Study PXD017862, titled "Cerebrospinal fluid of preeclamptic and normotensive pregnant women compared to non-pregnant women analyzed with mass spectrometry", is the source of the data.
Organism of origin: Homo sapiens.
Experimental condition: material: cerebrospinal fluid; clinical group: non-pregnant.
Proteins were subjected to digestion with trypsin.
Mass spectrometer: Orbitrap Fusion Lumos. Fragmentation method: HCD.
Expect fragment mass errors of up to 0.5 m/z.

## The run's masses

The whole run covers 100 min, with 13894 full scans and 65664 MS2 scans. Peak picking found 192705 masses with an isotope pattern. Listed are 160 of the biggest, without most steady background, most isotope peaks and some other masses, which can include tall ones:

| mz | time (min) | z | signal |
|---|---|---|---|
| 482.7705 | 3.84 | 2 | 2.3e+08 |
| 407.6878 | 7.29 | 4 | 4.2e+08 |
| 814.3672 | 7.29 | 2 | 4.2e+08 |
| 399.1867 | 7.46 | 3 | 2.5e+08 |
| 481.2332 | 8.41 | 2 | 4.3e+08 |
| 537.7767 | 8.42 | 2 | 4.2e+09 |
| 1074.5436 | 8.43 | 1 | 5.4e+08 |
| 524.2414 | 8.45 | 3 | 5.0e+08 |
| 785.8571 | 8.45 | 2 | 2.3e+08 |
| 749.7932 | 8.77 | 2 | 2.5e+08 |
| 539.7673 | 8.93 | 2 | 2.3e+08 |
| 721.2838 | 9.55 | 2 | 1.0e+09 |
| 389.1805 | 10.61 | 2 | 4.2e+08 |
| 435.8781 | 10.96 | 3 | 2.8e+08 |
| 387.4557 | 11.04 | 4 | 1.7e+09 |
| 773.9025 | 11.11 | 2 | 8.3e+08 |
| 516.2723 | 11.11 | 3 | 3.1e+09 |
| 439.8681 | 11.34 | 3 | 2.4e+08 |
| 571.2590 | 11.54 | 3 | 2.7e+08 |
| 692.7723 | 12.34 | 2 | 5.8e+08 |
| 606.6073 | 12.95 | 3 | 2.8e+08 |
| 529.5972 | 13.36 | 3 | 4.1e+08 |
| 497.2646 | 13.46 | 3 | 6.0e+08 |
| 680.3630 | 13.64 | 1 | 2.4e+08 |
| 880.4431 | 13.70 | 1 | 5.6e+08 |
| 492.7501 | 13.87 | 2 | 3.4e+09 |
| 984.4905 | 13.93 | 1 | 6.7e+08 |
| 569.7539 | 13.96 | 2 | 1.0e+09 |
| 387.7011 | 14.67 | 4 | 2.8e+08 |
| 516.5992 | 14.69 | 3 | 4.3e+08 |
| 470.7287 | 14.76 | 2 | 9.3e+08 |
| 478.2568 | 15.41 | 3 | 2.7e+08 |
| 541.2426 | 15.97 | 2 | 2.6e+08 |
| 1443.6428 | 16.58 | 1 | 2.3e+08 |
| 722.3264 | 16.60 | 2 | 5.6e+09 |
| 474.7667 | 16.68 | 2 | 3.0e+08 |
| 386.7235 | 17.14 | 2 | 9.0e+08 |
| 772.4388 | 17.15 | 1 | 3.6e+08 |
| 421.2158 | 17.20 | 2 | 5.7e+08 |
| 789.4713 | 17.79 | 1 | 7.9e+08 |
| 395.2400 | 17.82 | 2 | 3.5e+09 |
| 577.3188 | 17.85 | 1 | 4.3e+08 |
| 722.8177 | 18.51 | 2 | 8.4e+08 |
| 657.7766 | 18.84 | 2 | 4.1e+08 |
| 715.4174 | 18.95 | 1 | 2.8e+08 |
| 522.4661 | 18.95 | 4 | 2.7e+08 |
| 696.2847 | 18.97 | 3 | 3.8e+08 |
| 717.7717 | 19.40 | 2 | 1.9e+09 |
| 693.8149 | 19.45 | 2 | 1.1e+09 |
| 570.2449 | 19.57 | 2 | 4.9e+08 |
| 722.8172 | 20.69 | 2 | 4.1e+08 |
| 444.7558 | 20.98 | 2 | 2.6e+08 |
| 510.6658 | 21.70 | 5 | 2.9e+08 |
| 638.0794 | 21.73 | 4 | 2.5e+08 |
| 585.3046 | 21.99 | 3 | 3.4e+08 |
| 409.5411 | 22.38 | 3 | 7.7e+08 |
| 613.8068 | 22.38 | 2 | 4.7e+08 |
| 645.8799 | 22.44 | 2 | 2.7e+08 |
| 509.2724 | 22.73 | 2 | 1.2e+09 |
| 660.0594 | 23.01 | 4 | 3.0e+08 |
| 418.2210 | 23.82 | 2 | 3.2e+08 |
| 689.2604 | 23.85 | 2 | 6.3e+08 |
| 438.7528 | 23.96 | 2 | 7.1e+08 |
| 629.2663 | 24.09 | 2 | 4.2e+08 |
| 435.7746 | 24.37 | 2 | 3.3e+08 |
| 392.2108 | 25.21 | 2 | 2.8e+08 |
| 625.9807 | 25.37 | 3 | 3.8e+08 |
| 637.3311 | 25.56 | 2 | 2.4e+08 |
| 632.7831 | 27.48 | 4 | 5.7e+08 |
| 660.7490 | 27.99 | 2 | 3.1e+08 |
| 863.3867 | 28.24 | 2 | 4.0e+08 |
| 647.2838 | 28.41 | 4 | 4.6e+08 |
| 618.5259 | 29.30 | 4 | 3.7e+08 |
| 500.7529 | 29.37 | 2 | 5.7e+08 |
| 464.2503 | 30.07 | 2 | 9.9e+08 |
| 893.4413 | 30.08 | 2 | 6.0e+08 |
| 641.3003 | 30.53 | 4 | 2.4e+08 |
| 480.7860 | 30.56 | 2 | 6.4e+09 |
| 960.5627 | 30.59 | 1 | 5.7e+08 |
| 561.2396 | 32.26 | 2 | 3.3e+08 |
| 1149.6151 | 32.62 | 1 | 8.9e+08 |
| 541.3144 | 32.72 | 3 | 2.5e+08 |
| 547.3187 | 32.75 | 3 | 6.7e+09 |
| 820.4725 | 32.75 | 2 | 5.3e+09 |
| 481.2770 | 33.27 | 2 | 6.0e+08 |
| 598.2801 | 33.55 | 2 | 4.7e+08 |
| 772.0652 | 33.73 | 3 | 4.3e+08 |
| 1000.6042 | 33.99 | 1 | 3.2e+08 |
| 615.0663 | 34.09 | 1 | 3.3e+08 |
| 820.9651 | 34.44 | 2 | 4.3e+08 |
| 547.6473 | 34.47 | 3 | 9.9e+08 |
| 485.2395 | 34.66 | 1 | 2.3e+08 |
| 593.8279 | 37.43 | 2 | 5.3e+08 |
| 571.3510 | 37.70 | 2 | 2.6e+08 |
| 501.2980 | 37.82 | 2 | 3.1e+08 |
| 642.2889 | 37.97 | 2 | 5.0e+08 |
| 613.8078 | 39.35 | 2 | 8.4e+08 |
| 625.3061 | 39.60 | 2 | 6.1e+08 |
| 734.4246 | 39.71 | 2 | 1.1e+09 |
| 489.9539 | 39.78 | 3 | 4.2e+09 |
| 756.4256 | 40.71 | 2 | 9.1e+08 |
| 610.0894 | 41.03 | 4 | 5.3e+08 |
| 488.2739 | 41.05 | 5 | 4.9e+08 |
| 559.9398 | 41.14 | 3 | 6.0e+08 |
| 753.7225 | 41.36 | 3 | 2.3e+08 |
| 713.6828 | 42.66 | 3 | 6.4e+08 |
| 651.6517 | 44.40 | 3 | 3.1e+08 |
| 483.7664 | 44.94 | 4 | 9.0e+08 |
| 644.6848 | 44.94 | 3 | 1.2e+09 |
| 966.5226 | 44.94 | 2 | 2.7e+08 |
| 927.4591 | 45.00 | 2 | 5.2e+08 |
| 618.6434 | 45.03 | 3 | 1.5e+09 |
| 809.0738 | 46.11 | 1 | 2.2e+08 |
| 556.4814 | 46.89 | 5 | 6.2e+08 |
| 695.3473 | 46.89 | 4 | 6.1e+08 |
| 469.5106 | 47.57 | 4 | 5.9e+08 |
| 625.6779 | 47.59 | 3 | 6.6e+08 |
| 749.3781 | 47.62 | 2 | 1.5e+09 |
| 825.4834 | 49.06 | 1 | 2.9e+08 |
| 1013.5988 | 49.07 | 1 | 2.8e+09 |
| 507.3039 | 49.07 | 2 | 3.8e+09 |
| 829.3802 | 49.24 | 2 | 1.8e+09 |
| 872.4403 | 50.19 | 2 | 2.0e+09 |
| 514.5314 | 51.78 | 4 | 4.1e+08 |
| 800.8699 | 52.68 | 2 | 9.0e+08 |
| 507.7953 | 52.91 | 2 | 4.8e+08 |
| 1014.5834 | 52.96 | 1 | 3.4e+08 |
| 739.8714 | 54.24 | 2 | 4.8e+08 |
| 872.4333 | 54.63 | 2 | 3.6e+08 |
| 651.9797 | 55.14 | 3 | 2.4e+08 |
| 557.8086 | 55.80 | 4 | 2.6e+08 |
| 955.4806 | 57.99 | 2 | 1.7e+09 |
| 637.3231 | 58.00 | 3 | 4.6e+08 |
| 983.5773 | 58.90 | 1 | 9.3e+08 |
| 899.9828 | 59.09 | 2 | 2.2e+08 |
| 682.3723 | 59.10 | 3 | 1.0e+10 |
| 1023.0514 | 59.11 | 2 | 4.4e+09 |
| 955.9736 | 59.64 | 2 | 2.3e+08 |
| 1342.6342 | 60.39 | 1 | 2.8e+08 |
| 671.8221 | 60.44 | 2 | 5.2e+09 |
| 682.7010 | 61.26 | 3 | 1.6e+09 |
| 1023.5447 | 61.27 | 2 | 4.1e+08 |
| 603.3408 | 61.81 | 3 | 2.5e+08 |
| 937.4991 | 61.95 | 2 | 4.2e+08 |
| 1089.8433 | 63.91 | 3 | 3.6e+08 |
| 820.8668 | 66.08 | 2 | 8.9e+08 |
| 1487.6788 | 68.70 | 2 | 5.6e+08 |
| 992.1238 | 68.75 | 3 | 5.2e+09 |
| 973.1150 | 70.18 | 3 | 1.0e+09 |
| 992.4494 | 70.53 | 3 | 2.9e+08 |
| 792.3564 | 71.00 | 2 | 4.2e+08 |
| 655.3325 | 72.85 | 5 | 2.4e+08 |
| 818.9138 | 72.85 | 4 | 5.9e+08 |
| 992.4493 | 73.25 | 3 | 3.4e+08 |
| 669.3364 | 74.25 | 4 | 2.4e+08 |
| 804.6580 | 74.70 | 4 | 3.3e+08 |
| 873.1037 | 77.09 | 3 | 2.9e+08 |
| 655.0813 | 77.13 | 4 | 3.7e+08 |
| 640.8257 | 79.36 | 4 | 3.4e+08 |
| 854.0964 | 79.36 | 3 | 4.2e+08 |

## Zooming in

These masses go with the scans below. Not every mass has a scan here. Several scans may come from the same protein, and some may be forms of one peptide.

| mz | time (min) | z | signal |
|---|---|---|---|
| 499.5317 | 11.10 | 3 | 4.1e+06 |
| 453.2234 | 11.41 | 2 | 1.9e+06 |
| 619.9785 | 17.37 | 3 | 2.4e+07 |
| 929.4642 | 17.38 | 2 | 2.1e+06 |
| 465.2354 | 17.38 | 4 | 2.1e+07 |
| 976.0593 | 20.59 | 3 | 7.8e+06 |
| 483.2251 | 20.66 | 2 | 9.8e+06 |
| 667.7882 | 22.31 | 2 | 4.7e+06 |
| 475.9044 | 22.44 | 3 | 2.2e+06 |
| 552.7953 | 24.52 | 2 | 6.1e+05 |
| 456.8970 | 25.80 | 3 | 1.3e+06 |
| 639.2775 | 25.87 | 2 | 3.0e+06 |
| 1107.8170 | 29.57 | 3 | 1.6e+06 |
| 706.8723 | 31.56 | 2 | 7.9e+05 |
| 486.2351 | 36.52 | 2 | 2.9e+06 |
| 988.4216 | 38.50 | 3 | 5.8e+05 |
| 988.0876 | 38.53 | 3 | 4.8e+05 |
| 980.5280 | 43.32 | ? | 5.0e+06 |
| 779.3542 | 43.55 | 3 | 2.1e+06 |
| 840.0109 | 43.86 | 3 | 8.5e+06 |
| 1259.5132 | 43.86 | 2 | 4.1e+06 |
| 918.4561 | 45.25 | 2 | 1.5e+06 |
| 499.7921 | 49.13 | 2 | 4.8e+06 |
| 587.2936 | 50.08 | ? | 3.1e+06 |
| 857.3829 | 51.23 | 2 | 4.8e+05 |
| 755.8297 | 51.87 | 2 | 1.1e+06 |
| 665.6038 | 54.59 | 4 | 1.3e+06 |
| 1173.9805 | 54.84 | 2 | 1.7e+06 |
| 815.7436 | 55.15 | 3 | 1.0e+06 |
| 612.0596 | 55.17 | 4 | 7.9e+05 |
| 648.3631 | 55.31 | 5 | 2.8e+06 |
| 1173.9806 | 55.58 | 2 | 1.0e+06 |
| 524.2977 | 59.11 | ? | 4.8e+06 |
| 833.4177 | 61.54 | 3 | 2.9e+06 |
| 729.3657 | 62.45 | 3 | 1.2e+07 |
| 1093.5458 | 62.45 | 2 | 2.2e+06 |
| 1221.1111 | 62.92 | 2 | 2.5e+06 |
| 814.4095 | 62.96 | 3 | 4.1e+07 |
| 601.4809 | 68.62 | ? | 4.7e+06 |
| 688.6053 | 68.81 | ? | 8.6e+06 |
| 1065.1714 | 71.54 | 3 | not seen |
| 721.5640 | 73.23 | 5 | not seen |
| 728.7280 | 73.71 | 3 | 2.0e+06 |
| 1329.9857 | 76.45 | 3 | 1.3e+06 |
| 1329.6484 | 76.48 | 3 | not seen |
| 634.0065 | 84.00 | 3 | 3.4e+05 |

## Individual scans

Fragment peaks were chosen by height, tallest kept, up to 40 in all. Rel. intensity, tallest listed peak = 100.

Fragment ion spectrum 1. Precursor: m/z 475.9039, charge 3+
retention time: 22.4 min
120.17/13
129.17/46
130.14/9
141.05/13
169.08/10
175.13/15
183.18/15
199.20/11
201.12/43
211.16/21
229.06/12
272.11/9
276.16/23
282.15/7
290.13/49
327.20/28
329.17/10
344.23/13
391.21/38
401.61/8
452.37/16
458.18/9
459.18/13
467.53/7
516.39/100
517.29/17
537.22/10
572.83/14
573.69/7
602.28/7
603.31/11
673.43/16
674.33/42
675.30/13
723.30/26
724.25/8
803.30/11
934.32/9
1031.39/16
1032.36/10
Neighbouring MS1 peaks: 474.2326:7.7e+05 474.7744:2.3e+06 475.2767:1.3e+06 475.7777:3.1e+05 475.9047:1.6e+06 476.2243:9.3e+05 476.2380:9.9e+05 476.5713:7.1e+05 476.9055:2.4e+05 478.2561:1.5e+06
Peptide matches: {"APLIPMEHC[+57.0215]TTR": "very high, 99%"}
Interpreted peaks:
175.13 → y1
276.16 → y2
537.22 → y4
674.33 → y5
803.30 → y6
934.32 → y7
467.53 → y7 2+
1031.39 → y8
516.39 → y8 2+
572.83 → y9 2+
452.37 → y11 3+
169.08 → b2
282.15 → b3
141.05 → a2
459.18 → y7-NH3 2+ or y7-H2O 2+
675.30 → y5 13C
1032.36 → y8 13C

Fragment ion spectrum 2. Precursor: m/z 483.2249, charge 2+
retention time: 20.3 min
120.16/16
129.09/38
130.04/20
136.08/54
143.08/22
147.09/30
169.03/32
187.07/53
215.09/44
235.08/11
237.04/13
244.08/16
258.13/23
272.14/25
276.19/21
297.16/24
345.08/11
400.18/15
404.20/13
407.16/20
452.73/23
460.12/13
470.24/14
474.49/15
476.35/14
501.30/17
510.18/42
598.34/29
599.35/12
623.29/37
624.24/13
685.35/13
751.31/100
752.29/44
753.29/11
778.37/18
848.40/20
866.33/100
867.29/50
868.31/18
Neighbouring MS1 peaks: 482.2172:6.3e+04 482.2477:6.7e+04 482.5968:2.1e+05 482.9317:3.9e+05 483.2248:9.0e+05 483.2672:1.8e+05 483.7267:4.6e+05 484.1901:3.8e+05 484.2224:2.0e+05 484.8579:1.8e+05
Peptide matches: {"VDGALCMEK": "very high, 99%"}
Interpreted peaks:
147.09 → y1
276.19 → y2
407.16 → y3
510.18 → y4
623.29 → y5
751.31 → y7
866.33 → y8
215.09 → b2
272.14 → b3
129.09 → y1-H2O
258.13 → y2-H2O
187.07 → a2
244.08 → a3
474.49 → p-H2O 2+
624.24 → y5 13C
752.29 → y7 13C
867.29 → y8 13C

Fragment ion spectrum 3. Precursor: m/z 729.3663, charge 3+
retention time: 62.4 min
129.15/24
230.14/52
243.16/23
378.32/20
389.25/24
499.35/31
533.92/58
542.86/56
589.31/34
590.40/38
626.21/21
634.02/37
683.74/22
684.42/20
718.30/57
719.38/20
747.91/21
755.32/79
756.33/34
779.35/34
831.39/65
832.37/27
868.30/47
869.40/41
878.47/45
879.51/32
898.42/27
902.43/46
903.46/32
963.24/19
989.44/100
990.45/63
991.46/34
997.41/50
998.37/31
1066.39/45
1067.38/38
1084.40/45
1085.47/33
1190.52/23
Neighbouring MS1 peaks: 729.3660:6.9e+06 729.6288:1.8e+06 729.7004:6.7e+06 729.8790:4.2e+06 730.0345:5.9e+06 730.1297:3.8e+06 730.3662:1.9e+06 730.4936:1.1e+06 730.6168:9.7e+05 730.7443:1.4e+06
Peptide matches: {"RPEDQELESLSAIEAELEK": "very high, 99%"}
Interpreted peaks:
389.25 → y3
589.31 → y5
718.30 → y6
831.39 → y7
902.43 → y8
989.44 → y9
626.21 → b5
755.32 → b6
378.32 → b6 2+
868.30 → b7
997.41 → b8
499.35 → b8 2+
1084.40 → b9
542.86 → b9 2+
590.40 → b10-H2O 2+
129.15 → a1 or y1-H2O
719.38 → y6 13C
756.33 → b6 13C
832.37 → y7 13C
903.46 → y8 13C
990.45 → y9 13C
998.37 → b8 13C
1085.47 → b9 13C

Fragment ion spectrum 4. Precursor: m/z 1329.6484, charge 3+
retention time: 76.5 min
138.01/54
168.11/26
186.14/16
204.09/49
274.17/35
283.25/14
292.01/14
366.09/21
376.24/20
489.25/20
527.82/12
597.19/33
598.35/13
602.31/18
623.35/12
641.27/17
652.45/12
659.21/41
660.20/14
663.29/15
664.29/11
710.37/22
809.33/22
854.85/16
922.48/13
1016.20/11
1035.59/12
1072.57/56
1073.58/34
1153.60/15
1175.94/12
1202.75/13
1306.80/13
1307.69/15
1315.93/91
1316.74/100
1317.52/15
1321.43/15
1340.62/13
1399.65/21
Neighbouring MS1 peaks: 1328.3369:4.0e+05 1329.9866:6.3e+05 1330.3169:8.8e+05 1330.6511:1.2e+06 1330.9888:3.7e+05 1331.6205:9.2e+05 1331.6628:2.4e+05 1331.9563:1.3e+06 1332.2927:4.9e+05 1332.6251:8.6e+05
Peptide matches: {"SSGTGQ[+0.9840]GTPFSYSVPGQANEIVLLEAGHEPMELLINDK": "low, 45%", "other": "low, 55%"}
Interpreted peaks:
376.24 → y3
489.25 → y4
602.31 → y5
1072.57 → y9
854.85 → y15 2+
1315.93 → y24 2+
1306.80 → y24-H2O 2+
659.21 → b8-H2O
1153.60 → b12-H2O
1340.62 → b14-NH3
204.09 → a3
660.20 → b8-H2O 13C
1073.58 → y9 13C

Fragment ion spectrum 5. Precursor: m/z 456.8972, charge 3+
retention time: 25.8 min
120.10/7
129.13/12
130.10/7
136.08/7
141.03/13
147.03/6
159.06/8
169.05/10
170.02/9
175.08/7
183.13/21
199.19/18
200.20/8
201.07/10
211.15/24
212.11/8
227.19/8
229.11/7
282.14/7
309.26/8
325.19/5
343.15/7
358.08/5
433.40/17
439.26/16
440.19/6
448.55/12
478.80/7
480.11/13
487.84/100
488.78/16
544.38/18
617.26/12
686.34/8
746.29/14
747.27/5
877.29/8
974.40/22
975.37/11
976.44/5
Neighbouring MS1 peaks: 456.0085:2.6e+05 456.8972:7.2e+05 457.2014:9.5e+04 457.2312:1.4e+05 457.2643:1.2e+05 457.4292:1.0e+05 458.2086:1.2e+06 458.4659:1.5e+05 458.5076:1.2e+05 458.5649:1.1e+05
Compared with scan 1, the neutral mass is about 57.02 Da lighter. Recurring here: that scan's b2, b3 and y1. Moved by the same mass, divided by the ion's charge: that scan's y4 to 480.11, y5 to 617.26, y6 to 746.29, y7 to 877.29, y7 2+ to 439.26.
Peptide matches: {"APLIPMEHCTTR": "very high, 99%"}
Interpreted peaks:
175.08 → y1
480.11 → y4
617.26 → y5
309.26 → y5 2+
746.29 → y6
877.29 → y7
439.26 → y7 2+
974.40 → y8
487.84 → y8 2+
544.38 → y9 2+
433.40 → y11 3+
169.05 → b2
282.14 → b3
478.80 → y8-H2O 2+
141.03 → a2
747.27 → y6 13C
975.37 → y8 13C

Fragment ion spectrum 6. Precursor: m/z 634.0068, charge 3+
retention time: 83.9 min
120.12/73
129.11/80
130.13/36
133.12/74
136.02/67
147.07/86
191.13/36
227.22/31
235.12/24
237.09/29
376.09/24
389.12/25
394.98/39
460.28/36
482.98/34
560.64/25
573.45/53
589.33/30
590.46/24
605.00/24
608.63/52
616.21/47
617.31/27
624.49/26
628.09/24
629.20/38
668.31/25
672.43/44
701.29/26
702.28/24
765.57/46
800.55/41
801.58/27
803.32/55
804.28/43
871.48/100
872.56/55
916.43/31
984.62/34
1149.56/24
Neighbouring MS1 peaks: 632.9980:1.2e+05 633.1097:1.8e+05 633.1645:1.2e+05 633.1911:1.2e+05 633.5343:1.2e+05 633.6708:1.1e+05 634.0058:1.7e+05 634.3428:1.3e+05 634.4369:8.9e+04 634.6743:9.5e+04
Peptide matches: {"MDQ[+0.9840]LEGQLLAQVLALEK": "moderate, 65%", "MDQLEGQ[+0.9840]LLAQVLALEK": "very low, 30%"}
The doubt is over which residue is modified.
Interpreted peaks, taking the likeliest candidate:
147.07 → y1
389.12 → y3
460.28 → y4
573.45 → y5
672.43 → y6
800.55 → y7
871.48 → y8
984.62 → y9
376.09 → b3
803.32 → b7
916.43 → b8
129.11 → y1-H2O
628.09 → p-H2O 3+
801.58 → y7 13C
872.56 → y8 13C

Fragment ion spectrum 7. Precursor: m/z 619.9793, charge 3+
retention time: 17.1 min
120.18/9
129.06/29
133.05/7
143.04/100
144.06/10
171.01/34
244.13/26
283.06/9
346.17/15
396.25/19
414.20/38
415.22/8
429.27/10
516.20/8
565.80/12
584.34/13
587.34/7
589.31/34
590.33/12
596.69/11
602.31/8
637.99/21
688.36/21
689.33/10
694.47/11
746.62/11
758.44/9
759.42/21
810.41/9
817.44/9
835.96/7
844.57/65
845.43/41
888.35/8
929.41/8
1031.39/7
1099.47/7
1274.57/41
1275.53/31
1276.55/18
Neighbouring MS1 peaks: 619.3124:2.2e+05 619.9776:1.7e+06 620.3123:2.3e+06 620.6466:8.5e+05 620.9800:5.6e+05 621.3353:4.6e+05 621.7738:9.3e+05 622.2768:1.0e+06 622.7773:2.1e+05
Peptide matches: {"AVGDKLPEC[+57.0215]EAVC[+57.0215]GKPK": "very high, 99%"}
Interpreted peaks:
244.13 → y2
429.27 → y4
589.31 → y5
688.36 → y6
759.42 → y7
888.35 → y8
1274.57 → y11
637.99 → y11 2+
694.47 → y12 2+
758.44 → y13 2+
844.57 → y15 2+
171.01 → b2
584.34 → b6
810.41 → b8
1099.47 → b10
129.06 → y1-H2O
1031.39 → y9-NH3
143.04 → a2
516.20 → y9-NH3 2+ or y9-H2O 2+
590.33 → y5 13C
689.33 → y6 13C
1275.53 → y11 13C

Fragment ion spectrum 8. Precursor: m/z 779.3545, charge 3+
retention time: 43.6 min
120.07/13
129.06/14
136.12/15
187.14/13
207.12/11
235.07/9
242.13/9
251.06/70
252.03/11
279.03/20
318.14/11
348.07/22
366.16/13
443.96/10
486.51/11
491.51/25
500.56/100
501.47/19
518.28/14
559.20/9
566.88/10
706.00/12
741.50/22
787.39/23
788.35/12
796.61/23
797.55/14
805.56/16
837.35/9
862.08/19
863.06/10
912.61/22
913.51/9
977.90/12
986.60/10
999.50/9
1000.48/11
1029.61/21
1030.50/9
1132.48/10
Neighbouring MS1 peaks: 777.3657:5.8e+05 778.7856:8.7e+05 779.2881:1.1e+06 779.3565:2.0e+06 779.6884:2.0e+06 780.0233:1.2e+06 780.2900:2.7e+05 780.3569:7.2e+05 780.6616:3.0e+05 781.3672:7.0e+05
Peptide matches: {"DYSFTIQAYDC[+57.0215]GKGPDGTNVK": "very high, 99%"}
Interpreted peaks:
518.28 → y5
787.39 → y8
1132.48 → y11
566.88 → y11 2+
706.00 → y13 2+
741.50 → y14 2+
805.56 → y15 2+
862.08 → y16 2+
912.61 → y17 2+
1029.61 → y19 2+
279.03 → b2
366.16 → b3
129.06 → y1-H2O
348.07 → b3-H2O
837.35 → b7-H2O
251.06 → a2
120.07 → imm. F
136.12 → imm. Y
788.35 → y8 13C

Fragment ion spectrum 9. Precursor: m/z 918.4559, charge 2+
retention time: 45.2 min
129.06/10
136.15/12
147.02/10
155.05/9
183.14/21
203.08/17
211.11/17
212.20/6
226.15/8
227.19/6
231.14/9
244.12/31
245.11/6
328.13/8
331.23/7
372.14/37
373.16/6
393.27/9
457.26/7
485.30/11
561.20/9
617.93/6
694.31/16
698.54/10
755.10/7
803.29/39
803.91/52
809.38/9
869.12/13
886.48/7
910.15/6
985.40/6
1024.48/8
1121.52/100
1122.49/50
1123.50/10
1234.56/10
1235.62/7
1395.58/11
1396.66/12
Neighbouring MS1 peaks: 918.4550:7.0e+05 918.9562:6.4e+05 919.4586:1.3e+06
Peptide matches: unassigned

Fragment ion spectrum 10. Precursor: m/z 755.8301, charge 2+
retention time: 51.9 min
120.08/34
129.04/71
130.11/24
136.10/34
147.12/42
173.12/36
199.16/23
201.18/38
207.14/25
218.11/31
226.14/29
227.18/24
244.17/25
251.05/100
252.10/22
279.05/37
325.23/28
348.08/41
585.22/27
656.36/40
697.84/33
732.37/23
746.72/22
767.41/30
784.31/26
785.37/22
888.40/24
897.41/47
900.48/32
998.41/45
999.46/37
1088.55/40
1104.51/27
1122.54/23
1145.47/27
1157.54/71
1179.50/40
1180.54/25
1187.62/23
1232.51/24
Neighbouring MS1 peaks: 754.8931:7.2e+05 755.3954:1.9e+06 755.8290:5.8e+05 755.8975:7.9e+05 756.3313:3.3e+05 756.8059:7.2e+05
Peptide matches: {"DYSFTIQAYDCGK": "very high, 99%"}
Interpreted peaks:
147.12 → y1
585.22 → y5
656.36 → y6
784.31 → y7
897.41 → y8
998.41 → y9
1145.47 → y10
1232.51 → y11
279.05 → b2
129.04 → y1-H2O
348.08 → b3-H2O
251.05 → a2
746.72 → p-H2O 2+
120.08 → imm. F
136.10 → imm. Y
999.46 → y9 13C

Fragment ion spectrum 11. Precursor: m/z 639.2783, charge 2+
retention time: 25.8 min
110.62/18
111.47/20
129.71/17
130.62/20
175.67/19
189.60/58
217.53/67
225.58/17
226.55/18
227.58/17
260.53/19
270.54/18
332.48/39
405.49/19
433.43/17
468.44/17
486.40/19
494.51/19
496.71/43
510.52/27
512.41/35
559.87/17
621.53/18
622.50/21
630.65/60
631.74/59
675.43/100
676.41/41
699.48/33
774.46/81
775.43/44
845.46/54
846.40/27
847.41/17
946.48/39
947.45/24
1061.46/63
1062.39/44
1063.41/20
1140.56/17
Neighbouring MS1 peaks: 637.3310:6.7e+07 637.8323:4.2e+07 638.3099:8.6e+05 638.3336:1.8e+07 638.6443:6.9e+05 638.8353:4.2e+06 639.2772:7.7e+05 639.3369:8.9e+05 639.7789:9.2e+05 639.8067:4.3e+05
Peptide matches: {"SEDTAVYYCAR": "very high, 99%"}
Interpreted peaks:
512.41 → y4
675.43 → y5
774.46 → y6
845.46 → y7
946.48 → y8
1061.46 → y9
433.43 → b4
486.40 → b5-H2O
630.65 → p-H2O 2+
676.41 → y5 13C
775.43 → y6 13C
846.40 → y7 13C
947.45 → y8 13C
1062.39 → y9 13C

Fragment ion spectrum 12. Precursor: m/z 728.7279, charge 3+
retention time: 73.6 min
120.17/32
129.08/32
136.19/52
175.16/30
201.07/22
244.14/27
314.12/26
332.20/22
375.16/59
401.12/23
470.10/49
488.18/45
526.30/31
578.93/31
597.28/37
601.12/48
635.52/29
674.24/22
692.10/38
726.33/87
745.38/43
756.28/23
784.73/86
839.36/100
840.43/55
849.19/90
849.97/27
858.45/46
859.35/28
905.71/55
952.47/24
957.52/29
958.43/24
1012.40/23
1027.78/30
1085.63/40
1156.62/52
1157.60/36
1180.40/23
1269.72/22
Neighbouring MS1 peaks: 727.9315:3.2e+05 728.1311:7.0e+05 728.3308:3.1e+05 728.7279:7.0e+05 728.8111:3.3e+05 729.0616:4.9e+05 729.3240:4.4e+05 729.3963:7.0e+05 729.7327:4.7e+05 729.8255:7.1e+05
Peptide matches: {"MDQLEGQLLAQVLALEKER": "very high, 99%"}
Interpreted peaks:
175.16 → y1
745.38 → y6
858.45 → y7
957.52 → y8
1085.63 → y9
1156.62 → y10
578.93 → y10 2+
1269.72 → y11
635.52 → y11 2+
692.10 → y12 2+
784.73 → y14 2+
849.19 → y15 2+
905.71 → y16 2+
375.16 → b3
488.18 → b4
674.24 → b6
756.28 → y13 2+ or b14 2+
859.35 → y7 13C
1157.60 → y10 13C

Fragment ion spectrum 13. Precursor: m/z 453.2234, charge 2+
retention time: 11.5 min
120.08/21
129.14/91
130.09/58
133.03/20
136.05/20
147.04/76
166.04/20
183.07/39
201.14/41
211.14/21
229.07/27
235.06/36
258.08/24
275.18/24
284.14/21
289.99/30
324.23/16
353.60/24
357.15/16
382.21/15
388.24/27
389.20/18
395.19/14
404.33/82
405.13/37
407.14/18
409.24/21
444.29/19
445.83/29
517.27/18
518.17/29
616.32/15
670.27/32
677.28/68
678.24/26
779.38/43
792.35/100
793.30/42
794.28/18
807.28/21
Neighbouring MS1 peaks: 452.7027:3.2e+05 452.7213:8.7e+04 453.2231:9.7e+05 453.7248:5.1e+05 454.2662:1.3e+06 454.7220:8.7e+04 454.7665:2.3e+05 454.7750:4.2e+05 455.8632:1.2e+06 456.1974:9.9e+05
Peptide matches: {"LDC[+57.0215]ELQK": "high, 85%", "IDC[+57.0215]ELQK": "very low, 10%"}
The I/L forms fit the peaks equally well.
Interpreted peaks, taking the likeliest candidate:
147.04 → y1
275.18 → y2
388.24 → y3
517.27 → y4
677.28 → y5
792.35 → y6
229.07 → b2
518.17 → b4
129.14 → y1-H2O
258.08 → y2-NH3
211.14 → b2-H2O
201.14 → a2
444.29 → p-H2O 2+
678.24 → y5 13C
793.30 → y6 13C

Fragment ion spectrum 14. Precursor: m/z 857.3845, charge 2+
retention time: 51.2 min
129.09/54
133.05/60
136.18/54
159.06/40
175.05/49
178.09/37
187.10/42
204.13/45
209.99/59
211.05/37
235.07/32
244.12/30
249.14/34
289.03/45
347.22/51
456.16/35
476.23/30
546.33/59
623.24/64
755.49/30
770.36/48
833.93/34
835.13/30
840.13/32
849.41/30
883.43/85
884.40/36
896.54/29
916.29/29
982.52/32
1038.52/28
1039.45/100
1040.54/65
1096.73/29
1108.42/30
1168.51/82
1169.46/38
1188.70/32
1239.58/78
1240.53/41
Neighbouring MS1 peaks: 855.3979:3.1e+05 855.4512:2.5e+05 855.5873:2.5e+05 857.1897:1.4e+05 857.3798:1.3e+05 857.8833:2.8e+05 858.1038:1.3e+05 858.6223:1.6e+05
Peptide matches: {"GEC[+57.0215]QAEGVLFFQ[+0.9840]GDR": "high, 95%"}
Interpreted peaks:
175.05 → y1
476.23 → y4
623.24 → y5
770.36 → y6
883.43 → y7
982.52 → y8
1039.45 → y9
1168.51 → y10
1239.58 → y11
187.10 → b2
546.33 → b5
755.49 → y13-H2O 2+
159.06 → a2
916.29 → a9
347.22 → y3 or b3
884.40 → y7 13C
1040.54 → y9 13C
1169.46 → y10 13C
1240.53 → y11 13C

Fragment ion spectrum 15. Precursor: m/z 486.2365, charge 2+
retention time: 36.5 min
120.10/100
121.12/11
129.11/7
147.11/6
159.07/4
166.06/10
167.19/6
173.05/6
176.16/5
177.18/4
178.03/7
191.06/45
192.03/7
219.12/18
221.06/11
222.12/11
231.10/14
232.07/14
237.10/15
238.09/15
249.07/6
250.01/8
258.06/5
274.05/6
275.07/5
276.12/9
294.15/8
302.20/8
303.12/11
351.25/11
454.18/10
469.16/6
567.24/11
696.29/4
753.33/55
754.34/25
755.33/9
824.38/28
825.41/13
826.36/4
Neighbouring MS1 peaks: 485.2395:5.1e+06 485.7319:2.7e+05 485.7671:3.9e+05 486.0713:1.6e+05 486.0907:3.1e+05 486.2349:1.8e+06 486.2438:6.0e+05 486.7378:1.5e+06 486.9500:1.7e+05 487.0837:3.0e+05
Peptide matches: {"FAGEICGFK": "very high, 99%"}
Interpreted peaks:
147.11 → y1
294.15 → y2
351.25 → y3
454.18 → y4
567.24 → y5
696.29 → y6
753.33 → y7
824.38 → y8
219.12 → b2
276.12 → b3
129.11 → y1-H2O
258.06 → b3-H2O
191.06 → a2
754.34 → y7 13C

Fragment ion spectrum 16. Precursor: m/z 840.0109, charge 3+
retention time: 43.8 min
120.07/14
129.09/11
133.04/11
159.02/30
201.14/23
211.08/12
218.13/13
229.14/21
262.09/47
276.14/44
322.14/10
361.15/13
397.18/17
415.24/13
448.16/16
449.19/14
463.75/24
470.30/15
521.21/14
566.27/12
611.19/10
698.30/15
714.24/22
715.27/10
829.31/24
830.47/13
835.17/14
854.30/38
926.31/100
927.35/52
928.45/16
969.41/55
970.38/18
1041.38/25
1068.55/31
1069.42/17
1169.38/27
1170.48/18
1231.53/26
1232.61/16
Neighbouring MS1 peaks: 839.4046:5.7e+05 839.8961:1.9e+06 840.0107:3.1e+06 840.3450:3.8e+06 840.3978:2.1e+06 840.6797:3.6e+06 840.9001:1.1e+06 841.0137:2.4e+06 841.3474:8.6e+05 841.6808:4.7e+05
Peptide matches: {"EVVSLTEAC[+57.0215]C[+57.0215]AEGADPDC[+57.0215]YDTR": "high, 90%"}
Interpreted peaks:
276.14 → y2
714.24 → y5
829.31 → y6
926.31 → y7
463.75 → y7 2+
1041.38 → y8
521.21 → y8 2+
1169.38 → y10
229.14 → b2
211.08 → b2-H2O
397.18 → b4-H2O
201.14 → a2
415.24 → b4 or y6 2+
715.27 → y5 13C
830.47 → y6 13C
927.35 → y7 13C
1170.48 → y10 13C

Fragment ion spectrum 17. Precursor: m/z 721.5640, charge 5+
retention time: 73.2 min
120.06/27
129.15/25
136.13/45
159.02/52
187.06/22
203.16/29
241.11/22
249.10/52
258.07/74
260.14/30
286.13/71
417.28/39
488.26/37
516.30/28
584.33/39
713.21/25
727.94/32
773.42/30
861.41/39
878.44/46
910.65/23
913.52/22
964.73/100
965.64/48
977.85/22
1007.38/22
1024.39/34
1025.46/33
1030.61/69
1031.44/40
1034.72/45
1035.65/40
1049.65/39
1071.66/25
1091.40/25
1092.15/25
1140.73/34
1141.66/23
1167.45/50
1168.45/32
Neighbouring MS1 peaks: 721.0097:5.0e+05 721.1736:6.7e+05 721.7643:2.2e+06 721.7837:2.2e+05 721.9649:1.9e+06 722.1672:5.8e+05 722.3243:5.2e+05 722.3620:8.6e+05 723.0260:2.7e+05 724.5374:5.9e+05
Peptide matches: {"WVMVPMMSLHHLTIPYFRDEELSCTVVELK": "high, 90%"}
Interpreted peaks:
260.14 → y2
488.26 → y4
878.44 → y8
964.73 → y16 2+
1071.66 → y18 2+
910.65 → y23 3+
286.13 → b2
417.28 → b3
516.30 → b4
129.15 → y1-H2O
773.42 → y7-H2O
258.07 → a2
120.06 → imm. F
136.13 → imm. Y
159.02 → imm. W

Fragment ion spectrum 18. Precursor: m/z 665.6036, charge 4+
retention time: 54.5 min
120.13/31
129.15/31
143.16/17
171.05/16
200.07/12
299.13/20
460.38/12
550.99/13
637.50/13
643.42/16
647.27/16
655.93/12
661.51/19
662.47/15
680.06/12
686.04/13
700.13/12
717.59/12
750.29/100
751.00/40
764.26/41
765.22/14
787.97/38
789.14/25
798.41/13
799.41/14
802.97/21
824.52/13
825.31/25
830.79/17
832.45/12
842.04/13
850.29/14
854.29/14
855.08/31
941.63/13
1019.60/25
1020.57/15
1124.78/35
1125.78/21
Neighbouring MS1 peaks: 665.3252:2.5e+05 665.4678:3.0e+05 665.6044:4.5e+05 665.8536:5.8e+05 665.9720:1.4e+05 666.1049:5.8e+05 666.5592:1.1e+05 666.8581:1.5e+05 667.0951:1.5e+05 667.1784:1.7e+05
Peptide matches: {"VAQLPLSLKDNGWHHICIAWTTR": "high, 90%"}
Interpreted peaks:
850.29 → y7
550.99 → y9 2+
855.08 → y14 2+
1019.60 → y17 2+
680.06 → y17 3+
1124.78 → y19 2+
750.29 → y19 3+
787.97 → y20 3+
854.29 → y22 3+
171.05 → b2
299.13 → b3
832.45 → y7-H2O
143.16 → a2

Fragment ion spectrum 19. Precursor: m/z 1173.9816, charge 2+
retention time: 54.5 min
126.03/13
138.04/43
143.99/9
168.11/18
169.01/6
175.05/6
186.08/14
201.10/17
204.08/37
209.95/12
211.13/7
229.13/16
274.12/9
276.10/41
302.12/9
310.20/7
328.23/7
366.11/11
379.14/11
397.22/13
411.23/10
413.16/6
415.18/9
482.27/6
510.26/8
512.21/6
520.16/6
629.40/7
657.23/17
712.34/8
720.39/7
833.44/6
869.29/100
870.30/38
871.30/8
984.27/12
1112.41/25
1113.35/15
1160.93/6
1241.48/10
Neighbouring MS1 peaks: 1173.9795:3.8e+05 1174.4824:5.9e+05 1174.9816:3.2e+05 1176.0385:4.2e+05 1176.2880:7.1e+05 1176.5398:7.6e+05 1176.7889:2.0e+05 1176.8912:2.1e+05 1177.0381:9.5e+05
Peptide matches: {"EVVSLTEACCAEGADPDCYDTR": "very high, 99%"}
Interpreted peaks:
175.05 → y1
276.10 → y2
657.23 → y5
869.29 → y7
984.27 → y8
1112.41 → y10
1241.48 → y11
229.13 → b2
328.23 → b3
415.18 → b4
629.40 → b6
310.20 → b3-H2O
397.22 → b4-H2O
510.26 → b5-H2O
201.10 → a2
870.30 → y7 13C
1113.35 → y10 13C

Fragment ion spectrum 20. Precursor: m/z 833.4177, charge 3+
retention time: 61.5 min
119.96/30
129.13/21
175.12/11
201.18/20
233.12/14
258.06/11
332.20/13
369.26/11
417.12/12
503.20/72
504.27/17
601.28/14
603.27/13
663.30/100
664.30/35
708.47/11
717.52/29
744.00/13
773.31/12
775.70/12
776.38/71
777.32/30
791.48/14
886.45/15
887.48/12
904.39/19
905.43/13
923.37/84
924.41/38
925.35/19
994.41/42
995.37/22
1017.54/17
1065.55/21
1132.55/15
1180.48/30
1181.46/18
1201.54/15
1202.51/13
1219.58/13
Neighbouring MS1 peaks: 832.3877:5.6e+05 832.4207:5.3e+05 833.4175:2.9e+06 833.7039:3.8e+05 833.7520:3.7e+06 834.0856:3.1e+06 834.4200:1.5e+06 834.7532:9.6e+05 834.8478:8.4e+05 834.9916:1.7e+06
Peptide matches: {"EVGTPHGIILDSVDAAFIC[+57.0215]PGSSR": "very high, 99%"}
Interpreted peaks:
175.12 → y1
503.20 → y5
663.30 → y6
776.38 → y7
923.37 → y8
994.41 → y9
1065.55 → y10
1180.48 → y11
791.48 → b8
904.39 → b9
1017.54 → b10
1132.55 → b11
1219.58 → b12
717.52 → b14 2+
603.27 → b6-H2O
773.31 → b8-H2O
886.45 → b9-H2O
1201.54 → b12-H2O
601.28 → b12-H2O 2+
708.47 → b14-H2O 2+
744.00 → b15-H2O 2+
258.06 → a3
332.20 → y6 2+ or y3-NH3
119.96 → imm. F
504.27 → y5 13C
664.30 → y6 13C
777.32 → y7 13C
924.41 → y8 13C
995.37 → y9 13C
1181.46 → y11 13C
1202.51 → b12-H2O 13C

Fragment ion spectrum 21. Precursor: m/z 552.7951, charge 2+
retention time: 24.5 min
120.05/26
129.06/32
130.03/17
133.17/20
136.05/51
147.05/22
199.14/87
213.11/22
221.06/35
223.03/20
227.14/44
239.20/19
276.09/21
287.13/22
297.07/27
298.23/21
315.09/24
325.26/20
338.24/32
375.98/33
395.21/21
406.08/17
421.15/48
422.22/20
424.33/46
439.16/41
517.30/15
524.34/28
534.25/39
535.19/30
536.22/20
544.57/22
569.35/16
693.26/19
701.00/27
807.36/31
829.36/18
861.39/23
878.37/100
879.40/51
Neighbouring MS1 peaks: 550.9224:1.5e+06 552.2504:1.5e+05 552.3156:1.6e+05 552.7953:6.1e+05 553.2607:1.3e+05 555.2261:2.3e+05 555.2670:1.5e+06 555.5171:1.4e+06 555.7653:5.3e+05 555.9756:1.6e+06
Peptide matches: {"LIANTLCNSR": "very high, 99%"}
Interpreted peaks:
375.98 → y3
693.26 → y6
807.36 → y7
878.37 → y8
227.14 → b2
861.39 → y8-NH3
395.21 → b4-NH3
199.14 → a2
544.57 → p-NH3 2+
879.40 → y8 13C

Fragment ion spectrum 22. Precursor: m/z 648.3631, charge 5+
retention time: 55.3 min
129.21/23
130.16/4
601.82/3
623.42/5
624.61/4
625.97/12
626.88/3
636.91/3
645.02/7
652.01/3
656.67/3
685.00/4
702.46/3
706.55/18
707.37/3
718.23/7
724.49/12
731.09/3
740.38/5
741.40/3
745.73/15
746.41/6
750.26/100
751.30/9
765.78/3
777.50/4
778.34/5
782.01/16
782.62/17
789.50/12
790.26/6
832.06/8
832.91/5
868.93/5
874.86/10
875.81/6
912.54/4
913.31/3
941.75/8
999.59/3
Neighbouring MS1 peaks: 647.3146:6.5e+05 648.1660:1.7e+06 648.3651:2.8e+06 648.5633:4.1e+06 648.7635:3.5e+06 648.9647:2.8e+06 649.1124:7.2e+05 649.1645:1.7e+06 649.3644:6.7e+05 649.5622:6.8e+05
Peptide matches: no reliable match

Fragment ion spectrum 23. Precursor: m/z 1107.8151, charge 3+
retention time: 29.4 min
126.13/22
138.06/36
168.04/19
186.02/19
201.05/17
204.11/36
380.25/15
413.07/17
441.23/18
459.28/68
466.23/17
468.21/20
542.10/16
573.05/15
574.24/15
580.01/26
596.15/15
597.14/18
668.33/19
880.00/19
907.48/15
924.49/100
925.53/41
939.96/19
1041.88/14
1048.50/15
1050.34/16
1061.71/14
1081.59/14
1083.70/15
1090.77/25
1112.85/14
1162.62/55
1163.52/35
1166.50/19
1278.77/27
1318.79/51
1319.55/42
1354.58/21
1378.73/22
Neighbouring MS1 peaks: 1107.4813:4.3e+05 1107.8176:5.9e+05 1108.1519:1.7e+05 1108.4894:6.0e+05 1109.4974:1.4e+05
Peptide matches: {"AEGNNQAPGEEEEEEEEATN[+0.9840]THPPASLPSQK at M+1": "high, 90%"}
Interpreted peaks:
138.06 → y2 2+
459.28 → y4
924.49 → y9
1061.71 → y10
1162.62 → y11
1378.73 → y13
1112.85 → y20 2+
1318.79 → y24 2+
1354.58 → y25 2+
201.05 → b2
441.23 → y4-H2O
907.48 → y9-NH3
468.21 → b5-H2O
596.15 → b6-H2O
597.14 → b6-NH3
668.33 → b7-NH3
925.53 → y9 13C
1163.52 → y11 13C

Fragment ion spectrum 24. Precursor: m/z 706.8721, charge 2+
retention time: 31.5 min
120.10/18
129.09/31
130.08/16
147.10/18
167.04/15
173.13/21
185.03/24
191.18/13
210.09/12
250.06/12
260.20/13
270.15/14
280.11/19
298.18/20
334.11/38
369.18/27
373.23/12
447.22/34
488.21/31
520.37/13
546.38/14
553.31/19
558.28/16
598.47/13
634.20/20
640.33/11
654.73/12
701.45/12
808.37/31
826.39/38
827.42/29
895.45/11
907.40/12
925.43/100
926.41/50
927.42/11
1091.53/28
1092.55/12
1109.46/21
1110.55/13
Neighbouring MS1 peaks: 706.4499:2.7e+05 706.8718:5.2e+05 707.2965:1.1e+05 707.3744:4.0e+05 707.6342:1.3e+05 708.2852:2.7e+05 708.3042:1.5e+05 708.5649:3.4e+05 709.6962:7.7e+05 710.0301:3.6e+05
Peptide matches: {"SSIQHSSVVPSIAT": "very high, 99%"}
Interpreted peaks:
120.10 → y1
191.18 → y2
488.21 → y5
553.31 → b5
640.33 → b6
826.39 → b8
925.43 → b9
1109.46 → b11
173.13 → y2-H2O
373.23 → y4-H2O
270.15 → b3-H2O
808.37 → b8-H2O
907.40 → b9-H2O
1091.53 → b11-H2O
147.10 → a2
260.20 → a3
926.41 → b9 13C
1110.55 → b11 13C

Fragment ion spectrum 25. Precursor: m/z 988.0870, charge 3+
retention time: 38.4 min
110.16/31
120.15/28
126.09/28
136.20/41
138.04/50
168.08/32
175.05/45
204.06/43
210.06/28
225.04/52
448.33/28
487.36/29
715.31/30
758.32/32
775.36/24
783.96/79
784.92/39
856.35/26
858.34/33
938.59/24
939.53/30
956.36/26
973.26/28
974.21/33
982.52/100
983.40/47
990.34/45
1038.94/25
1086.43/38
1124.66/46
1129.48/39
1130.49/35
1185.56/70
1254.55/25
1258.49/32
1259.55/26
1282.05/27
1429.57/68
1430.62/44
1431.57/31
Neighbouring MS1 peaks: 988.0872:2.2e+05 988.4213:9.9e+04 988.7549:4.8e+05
Peptide matches: {"HSC[+57.0215]QSDGNSIYFHGNEGSEFNFATTR": "high, 90%"}
Interpreted peaks:
175.05 → y1
448.33 → y4
856.35 → y7
1129.48 → y10
1258.49 → y11
1429.57 → y13
715.31 → y13 2+
783.96 → y14 2+
938.59 → y16 2+
1038.94 → y18 2+
1124.66 → y20 2+
225.04 → b2
973.26 → b9
487.36 → b9 2+
1086.43 → b10
956.36 → b9-NH3
758.32 → b13-H2O 2+
110.16 → imm. H
120.15 → imm. F
136.20 → imm. Y
1130.49 → y10 13C
1259.55 → y11 13C
1430.62 → y13 13C

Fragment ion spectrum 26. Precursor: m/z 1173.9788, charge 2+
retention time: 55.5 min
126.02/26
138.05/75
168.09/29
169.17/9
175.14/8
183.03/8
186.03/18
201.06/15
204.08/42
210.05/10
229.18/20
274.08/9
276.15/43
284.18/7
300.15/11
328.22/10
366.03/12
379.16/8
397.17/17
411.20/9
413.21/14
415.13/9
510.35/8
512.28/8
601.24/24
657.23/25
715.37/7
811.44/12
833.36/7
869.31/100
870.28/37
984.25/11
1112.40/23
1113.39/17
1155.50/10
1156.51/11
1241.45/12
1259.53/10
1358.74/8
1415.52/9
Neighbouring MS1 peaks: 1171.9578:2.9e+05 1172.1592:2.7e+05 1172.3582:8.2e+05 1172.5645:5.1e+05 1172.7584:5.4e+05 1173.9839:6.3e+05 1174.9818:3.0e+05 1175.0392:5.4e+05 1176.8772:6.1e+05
The same precursor as scan 19. The peaks in common include that scan's b4, y1, y2, y5, y7, y8, y10 and y11.
Peptide matches: {"EVVSLTEACCAEGADPDCYDTR": "very high, 99%"}
Interpreted peaks:
175.14 → y1
276.15 → y2
657.23 → y5
869.31 → y7
984.25 → y8
1112.40 → y10
1241.45 → y11
1415.52 → y13
229.18 → b2
328.22 → b3
415.13 → b4
397.17 → b4-H2O
510.35 → b5-H2O
811.44 → b8-H2O
201.06 → a2
300.15 → a3
601.24 → a6
870.28 → y7 13C
1113.39 → y10 13C

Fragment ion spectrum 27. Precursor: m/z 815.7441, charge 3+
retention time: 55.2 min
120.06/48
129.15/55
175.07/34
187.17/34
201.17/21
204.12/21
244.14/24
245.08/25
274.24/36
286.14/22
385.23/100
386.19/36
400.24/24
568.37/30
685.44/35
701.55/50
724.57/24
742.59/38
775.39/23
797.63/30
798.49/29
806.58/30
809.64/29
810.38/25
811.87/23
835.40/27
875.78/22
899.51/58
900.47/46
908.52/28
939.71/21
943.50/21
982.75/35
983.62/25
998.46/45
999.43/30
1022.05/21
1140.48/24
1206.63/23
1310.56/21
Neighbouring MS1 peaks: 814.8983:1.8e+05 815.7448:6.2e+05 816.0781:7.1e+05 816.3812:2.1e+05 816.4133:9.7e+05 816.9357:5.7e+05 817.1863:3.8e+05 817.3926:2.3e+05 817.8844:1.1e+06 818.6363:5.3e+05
Peptide matches: {"EDVHSQVICEVAHVTLQGDPLR": "very high, 99%"}
Interpreted peaks:
175.07 → y1
385.23 → y3
685.44 → y6
899.51 → y8
998.46 → y9
1206.63 → y11
875.78 → y16 2+
939.71 → y17 2+
982.75 → y18 2+
701.55 → y19 3+
245.08 → b2
908.52 → b8
1140.48 → b10
1310.56 → b12
724.57 → b13 2+
1022.05 → b19-H2O 2+
568.37 → b5 or y10 2+
386.19 → y3 13C
999.43 → y9 13C

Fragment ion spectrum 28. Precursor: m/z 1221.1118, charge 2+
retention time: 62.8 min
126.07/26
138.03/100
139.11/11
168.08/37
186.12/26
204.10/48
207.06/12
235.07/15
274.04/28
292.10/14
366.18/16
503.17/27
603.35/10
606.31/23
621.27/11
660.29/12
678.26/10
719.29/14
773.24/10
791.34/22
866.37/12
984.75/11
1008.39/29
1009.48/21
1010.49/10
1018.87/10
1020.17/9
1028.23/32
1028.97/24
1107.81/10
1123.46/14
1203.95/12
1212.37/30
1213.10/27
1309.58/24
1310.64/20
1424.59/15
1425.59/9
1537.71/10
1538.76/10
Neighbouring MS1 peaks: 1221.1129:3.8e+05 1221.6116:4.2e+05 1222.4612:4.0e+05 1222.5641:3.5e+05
Relative to scan 20, this peptide measures about 57.02 Da lighter. Recurring here: scan 20's b8 and y5. Moved by the same mass: scan 20's y6 to 606.31, y7 to 719.29, y8 to 866.37, y10 to 1008.39, y11 to 1123.46.
Peptide matches: {"EVGTPHGIILDSVDAAFICPGSSR": "very high, 99%"}
Interpreted peaks:
503.17 → y5
606.31 → y6
719.29 → y7
866.37 → y8
1008.39 → y10
1123.46 → y11
1309.58 → y13
1424.59 → y14
1537.71 → y15
1028.23 → y20 2+
621.27 → b6
678.26 → b7
791.34 → b8
660.29 → b7-H2O
773.24 → b8-H2O
1212.37 → p-H2O 2+
1009.48 → y10 13C
1310.64 → y13 13C
1425.59 → y14 13C
1538.76 → y15 13C

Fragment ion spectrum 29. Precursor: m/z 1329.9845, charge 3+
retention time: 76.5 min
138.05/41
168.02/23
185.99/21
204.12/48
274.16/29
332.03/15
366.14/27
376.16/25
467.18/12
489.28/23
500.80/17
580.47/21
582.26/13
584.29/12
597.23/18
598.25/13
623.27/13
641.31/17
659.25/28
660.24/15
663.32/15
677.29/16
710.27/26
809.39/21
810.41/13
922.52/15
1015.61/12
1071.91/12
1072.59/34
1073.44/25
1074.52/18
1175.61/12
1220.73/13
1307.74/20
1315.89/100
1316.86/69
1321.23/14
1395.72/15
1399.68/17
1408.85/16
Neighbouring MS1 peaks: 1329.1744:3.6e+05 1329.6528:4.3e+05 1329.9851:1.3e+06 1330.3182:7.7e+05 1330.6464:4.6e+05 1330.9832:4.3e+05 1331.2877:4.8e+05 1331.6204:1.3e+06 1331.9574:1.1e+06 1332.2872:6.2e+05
Peptide matches: {"SSGTGQGTPFSYSVPGQAN[+0.9840]EIVLLEAGHEPMELLINDK at M+1": "very low, 25%", "SSGTGQ[+0.9840]GTPFSYSVPGQ[+0.9840]ANEIVLLEAGHEPMELLINDK": "very low, 15%", "SSGTGQ[+0.9840]GTPFSYSVPGQAN[+0.9840]EIVLLEAGHEPMELLINDK": "very low, 15%", "other": "low, 45%"}
Interpreted peaks, taking the likeliest candidate:
376.16 → y3
489.28 → y4
1072.59 → y9
1395.72 → y12
1315.89 → y24 2+
584.29 → y5-H2O
659.25 → b8-NH3
204.12 → a3
660.24 → b8-NH3 13C
1073.44 → y9 13C

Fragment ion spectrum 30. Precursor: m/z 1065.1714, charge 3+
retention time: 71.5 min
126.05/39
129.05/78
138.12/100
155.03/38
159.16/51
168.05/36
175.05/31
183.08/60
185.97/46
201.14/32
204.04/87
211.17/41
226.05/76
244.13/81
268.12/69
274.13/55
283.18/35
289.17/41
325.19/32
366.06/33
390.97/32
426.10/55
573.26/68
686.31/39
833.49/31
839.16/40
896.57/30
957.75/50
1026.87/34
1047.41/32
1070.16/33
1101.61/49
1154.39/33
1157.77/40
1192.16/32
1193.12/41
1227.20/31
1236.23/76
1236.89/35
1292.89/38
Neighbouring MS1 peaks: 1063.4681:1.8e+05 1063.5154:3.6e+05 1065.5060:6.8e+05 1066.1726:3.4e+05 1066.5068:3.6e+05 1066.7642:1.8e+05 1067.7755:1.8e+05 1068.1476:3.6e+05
Peptide matches: {"GVSVGPILSSSASDIFCDNENGPNFLFHNR": "high, 90%"}
Interpreted peaks:
175.05 → y1
289.17 → y2
426.10 → y3
573.26 → y4
686.31 → y5
833.49 → y6
1101.61 → y9
1026.87 → y17 2+
1070.16 → y18 2+
1236.23 → y22 2+
1292.89 → y23 2+
244.13 → b3
1047.41 → b21 2+
325.19 → b4-H2O
129.05 → a2

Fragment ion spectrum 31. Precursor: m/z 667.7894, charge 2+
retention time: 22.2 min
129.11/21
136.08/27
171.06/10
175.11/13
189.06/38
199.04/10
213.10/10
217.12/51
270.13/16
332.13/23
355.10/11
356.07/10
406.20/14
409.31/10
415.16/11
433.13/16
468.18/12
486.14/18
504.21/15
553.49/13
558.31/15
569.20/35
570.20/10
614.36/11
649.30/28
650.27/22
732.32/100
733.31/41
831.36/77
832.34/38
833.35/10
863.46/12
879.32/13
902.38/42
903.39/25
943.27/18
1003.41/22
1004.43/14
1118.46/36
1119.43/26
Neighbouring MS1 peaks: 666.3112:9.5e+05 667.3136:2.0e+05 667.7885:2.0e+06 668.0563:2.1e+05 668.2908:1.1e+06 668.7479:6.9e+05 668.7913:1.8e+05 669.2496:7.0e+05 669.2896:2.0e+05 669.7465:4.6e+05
Against scan 11, the neutral mass is about 57.02 Da heavier. The peaks in common include scan 11's b4. Moved by the same mass: scan 11's y4 to 569.20, y5 to 732.32, y6 to 831.36, y7 to 902.38, y8 to 1003.41.
Peptide matches: {"SEDTAVYYC[+57.0215]AR": "very high, 99%"}
Interpreted peaks:
175.11 → y1
406.20 → y3
569.20 → y4
732.32 → y5
831.36 → y6
902.38 → y7
1003.41 → y8
1118.46 → y9
217.12 → b2
332.13 → b3
433.13 → b4
504.21 → b5
199.04 → b2-H2O
415.16 → b4-H2O
486.14 → b5-H2O
189.06 → a2
136.08 → imm. Y
570.20 → y4 13C
733.31 → y5 13C
832.34 → y6 13C
903.39 → y7 13C
1004.43 → y8 13C
1119.43 → y9 13C

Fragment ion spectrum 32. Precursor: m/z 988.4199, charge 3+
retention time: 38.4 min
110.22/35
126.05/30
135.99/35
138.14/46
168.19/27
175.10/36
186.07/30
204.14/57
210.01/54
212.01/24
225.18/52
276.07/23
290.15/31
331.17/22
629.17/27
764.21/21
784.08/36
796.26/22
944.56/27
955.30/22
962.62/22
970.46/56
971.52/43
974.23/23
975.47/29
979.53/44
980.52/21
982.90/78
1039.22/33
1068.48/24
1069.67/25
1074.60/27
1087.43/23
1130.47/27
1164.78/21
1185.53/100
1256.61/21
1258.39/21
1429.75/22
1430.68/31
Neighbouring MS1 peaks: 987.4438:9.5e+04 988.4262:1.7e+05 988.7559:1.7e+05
Peptide matches: {"HSC[+57.0215]QSDGNSIYFHGNEGSEFNFATTR at M+1": "very low, 30%", "HSC[+57.0215]Q[+0.9840]SDGNSIYFHGNEGSEFNFATTR": "very low, 10%", "HSC[+57.0215]QSDGN[+0.9840]SIYFHGNEGSEFNFATTR": "very low, 10%", "other": "low, 50%"}
Interpreted peaks, taking the likeliest candidate:
175.10 → y1
276.07 → y2
1429.75 → y13
784.08 → y14 2+
1039.22 → y18 2+
225.18 → b2
796.26 → b14 2+
955.30 → b9-H2O
1068.48 → b10-H2O
1087.43 → y19-H2O 2+ or y19-NH3 2+
1258.39 → y11 or b22 2+
110.22 → imm. H
135.99 → imm. Y

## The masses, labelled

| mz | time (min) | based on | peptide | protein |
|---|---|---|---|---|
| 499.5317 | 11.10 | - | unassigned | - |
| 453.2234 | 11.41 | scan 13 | LDC[+57.0215]ELQK | CLSTN1 (or a close relative) |
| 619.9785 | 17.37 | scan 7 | AVGDKLPEC[+57.0215]EAVC[+57.0215]GKPK | HP (or a close relative) |
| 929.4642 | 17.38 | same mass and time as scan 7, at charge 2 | AVGDKLPEC[+57.0215]EAVC[+57.0215]GKPK | HP (or a close relative) |
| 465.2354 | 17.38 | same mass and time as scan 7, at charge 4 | AVGDKLPEC[+57.0215]EAVC[+57.0215]GKPK | HP (or a close relative) |
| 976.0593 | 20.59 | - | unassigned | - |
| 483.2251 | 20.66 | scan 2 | VDGALCMEK | HPX |
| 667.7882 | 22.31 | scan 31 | SEDTAVYYC[+57.0215]AR | IGHV1-3 (or a close relative) |
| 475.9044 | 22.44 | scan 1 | APLIPMEHC[+57.0215]TTR | SPARC |
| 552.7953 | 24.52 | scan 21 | LIANTLCNSR | HABP2 |
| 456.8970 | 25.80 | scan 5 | APLIPMEHCTTR | SPARC |
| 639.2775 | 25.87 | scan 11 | SEDTAVYYCAR | IGHV1-3 (or a close relative) |
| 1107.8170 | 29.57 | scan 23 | AEGNNQAPGEEEEEEEEATN[+0.9840]THPPASLPSQK at M+1 | CHGA |
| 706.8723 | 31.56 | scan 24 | SSIQHSSVVPSIAT | CLSTN2 |
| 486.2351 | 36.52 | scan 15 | FAGEICGFK | a variant or close relative of CLSTN1 |
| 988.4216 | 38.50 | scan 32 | HSC[+57.0215]QSDGNSIYFHGNEGSEFNFATTR at M+1 (only a guess) | RELN, if the peptide is right |
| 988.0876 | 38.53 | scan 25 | HSC[+57.0215]QSDGNSIYFHGNEGSEFNFATTR | RELN |
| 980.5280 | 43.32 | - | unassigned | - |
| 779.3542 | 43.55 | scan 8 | DYSFTIQAYDC[+57.0215]GKGPDGTNVK | CLSTN1 |
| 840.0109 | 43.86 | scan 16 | EVVSLTEAC[+57.0215]C[+57.0215]AEGADPDC[+57.0215]YDTR | GC |
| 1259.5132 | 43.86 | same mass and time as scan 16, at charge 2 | EVVSLTEAC[+57.0215]C[+57.0215]AEGADPDC[+57.0215]YDTR | GC |
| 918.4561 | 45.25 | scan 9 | unassigned | - |
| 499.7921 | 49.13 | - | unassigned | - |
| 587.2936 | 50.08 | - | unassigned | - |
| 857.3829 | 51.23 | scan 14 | GEC[+57.0215]QAEGVLFFQ[+0.9840]GDR | HPX |
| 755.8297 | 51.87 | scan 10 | DYSFTIQAYDCGK | CLSTN1 |
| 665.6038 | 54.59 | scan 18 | VAQLPLSLKDNGWHHICIAWTTR | NPTXR |
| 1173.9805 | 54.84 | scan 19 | EVVSLTEACCAEGADPDCYDTR | GC |
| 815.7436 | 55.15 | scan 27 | EDVHSQVICEVAHVTLQGDPLR | SIRPA (or a close relative) |
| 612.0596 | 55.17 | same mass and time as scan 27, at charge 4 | EDVHSQVICEVAHVTLQGDPLR | SIRPA (or a close relative) |
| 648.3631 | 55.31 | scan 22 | unassigned | - |
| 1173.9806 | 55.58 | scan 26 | EVVSLTEACCAEGADPDCYDTR | GC |
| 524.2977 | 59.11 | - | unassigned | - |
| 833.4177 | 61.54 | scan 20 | EVGTPHGIILDSVDAAFIC[+57.0215]PGSSR | HPX |
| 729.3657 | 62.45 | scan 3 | RPEDQELESLSAIEAELEK | CHGA |
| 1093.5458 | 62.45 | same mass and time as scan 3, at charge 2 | RPEDQELESLSAIEAELEK | CHGA |
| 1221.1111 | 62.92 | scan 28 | EVGTPHGIILDSVDAAFICPGSSR | HPX |
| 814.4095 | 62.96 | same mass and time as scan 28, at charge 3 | EVGTPHGIILDSVDAAFICPGSSR | HPX |
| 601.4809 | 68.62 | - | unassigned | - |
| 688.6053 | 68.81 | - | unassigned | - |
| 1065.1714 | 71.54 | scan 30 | GVSVGPILSSSASDIFCDNENGPNFLFHNR | CRTAC1 |
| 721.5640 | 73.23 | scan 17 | WVMVPMMSLHHLTIPYFRDEELSCTVVELK | SERPINA3 |
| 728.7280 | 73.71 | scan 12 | MDQLEGQLLAQVLALEKER | NPTXR |
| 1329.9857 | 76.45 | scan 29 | SSGTGQGTPFSYSVPGQAN[+0.9840]EIVLLEAGHEPMELLINDK at M+1 (only a guess) | NPTXR, if the peptide is right |
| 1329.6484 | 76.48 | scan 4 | SSGTGQ[+0.9840]GTPFSYSVPGQANEIVLLEAGHEPMELLINDK (only a guess) | NPTXR, if the peptide is right |
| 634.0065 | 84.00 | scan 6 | MDQ[+0.9840]LEGQLLAQVLALEK (site uncertain) | NPTXR |

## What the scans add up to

- Scans 2, 14, 20 and 28: 3 peptides of Hemopexin (HPX, P02790). These scans cover residues 152-166, 348-371 and 403-411 of its 462 residues.
- Scans 3 and 23: 2 peptides of Chromogranin-A (CHGA, P10645). These scans cover residues 163-193 and 428-446 of its 457 residues.
- Scans 6, 12 and 18: 3 peptides of Neuronal pentraxin receptor (NPTXR, O95502). These scans cover residues 235-253 and 367-389 of its 500 residues. Scans 4 and 29 may belong here too.
- Scans 8, 10, 13 and 15: 4 peptides of Calsyntenin-1 (CLSTN1, O94985) or of its close relatives.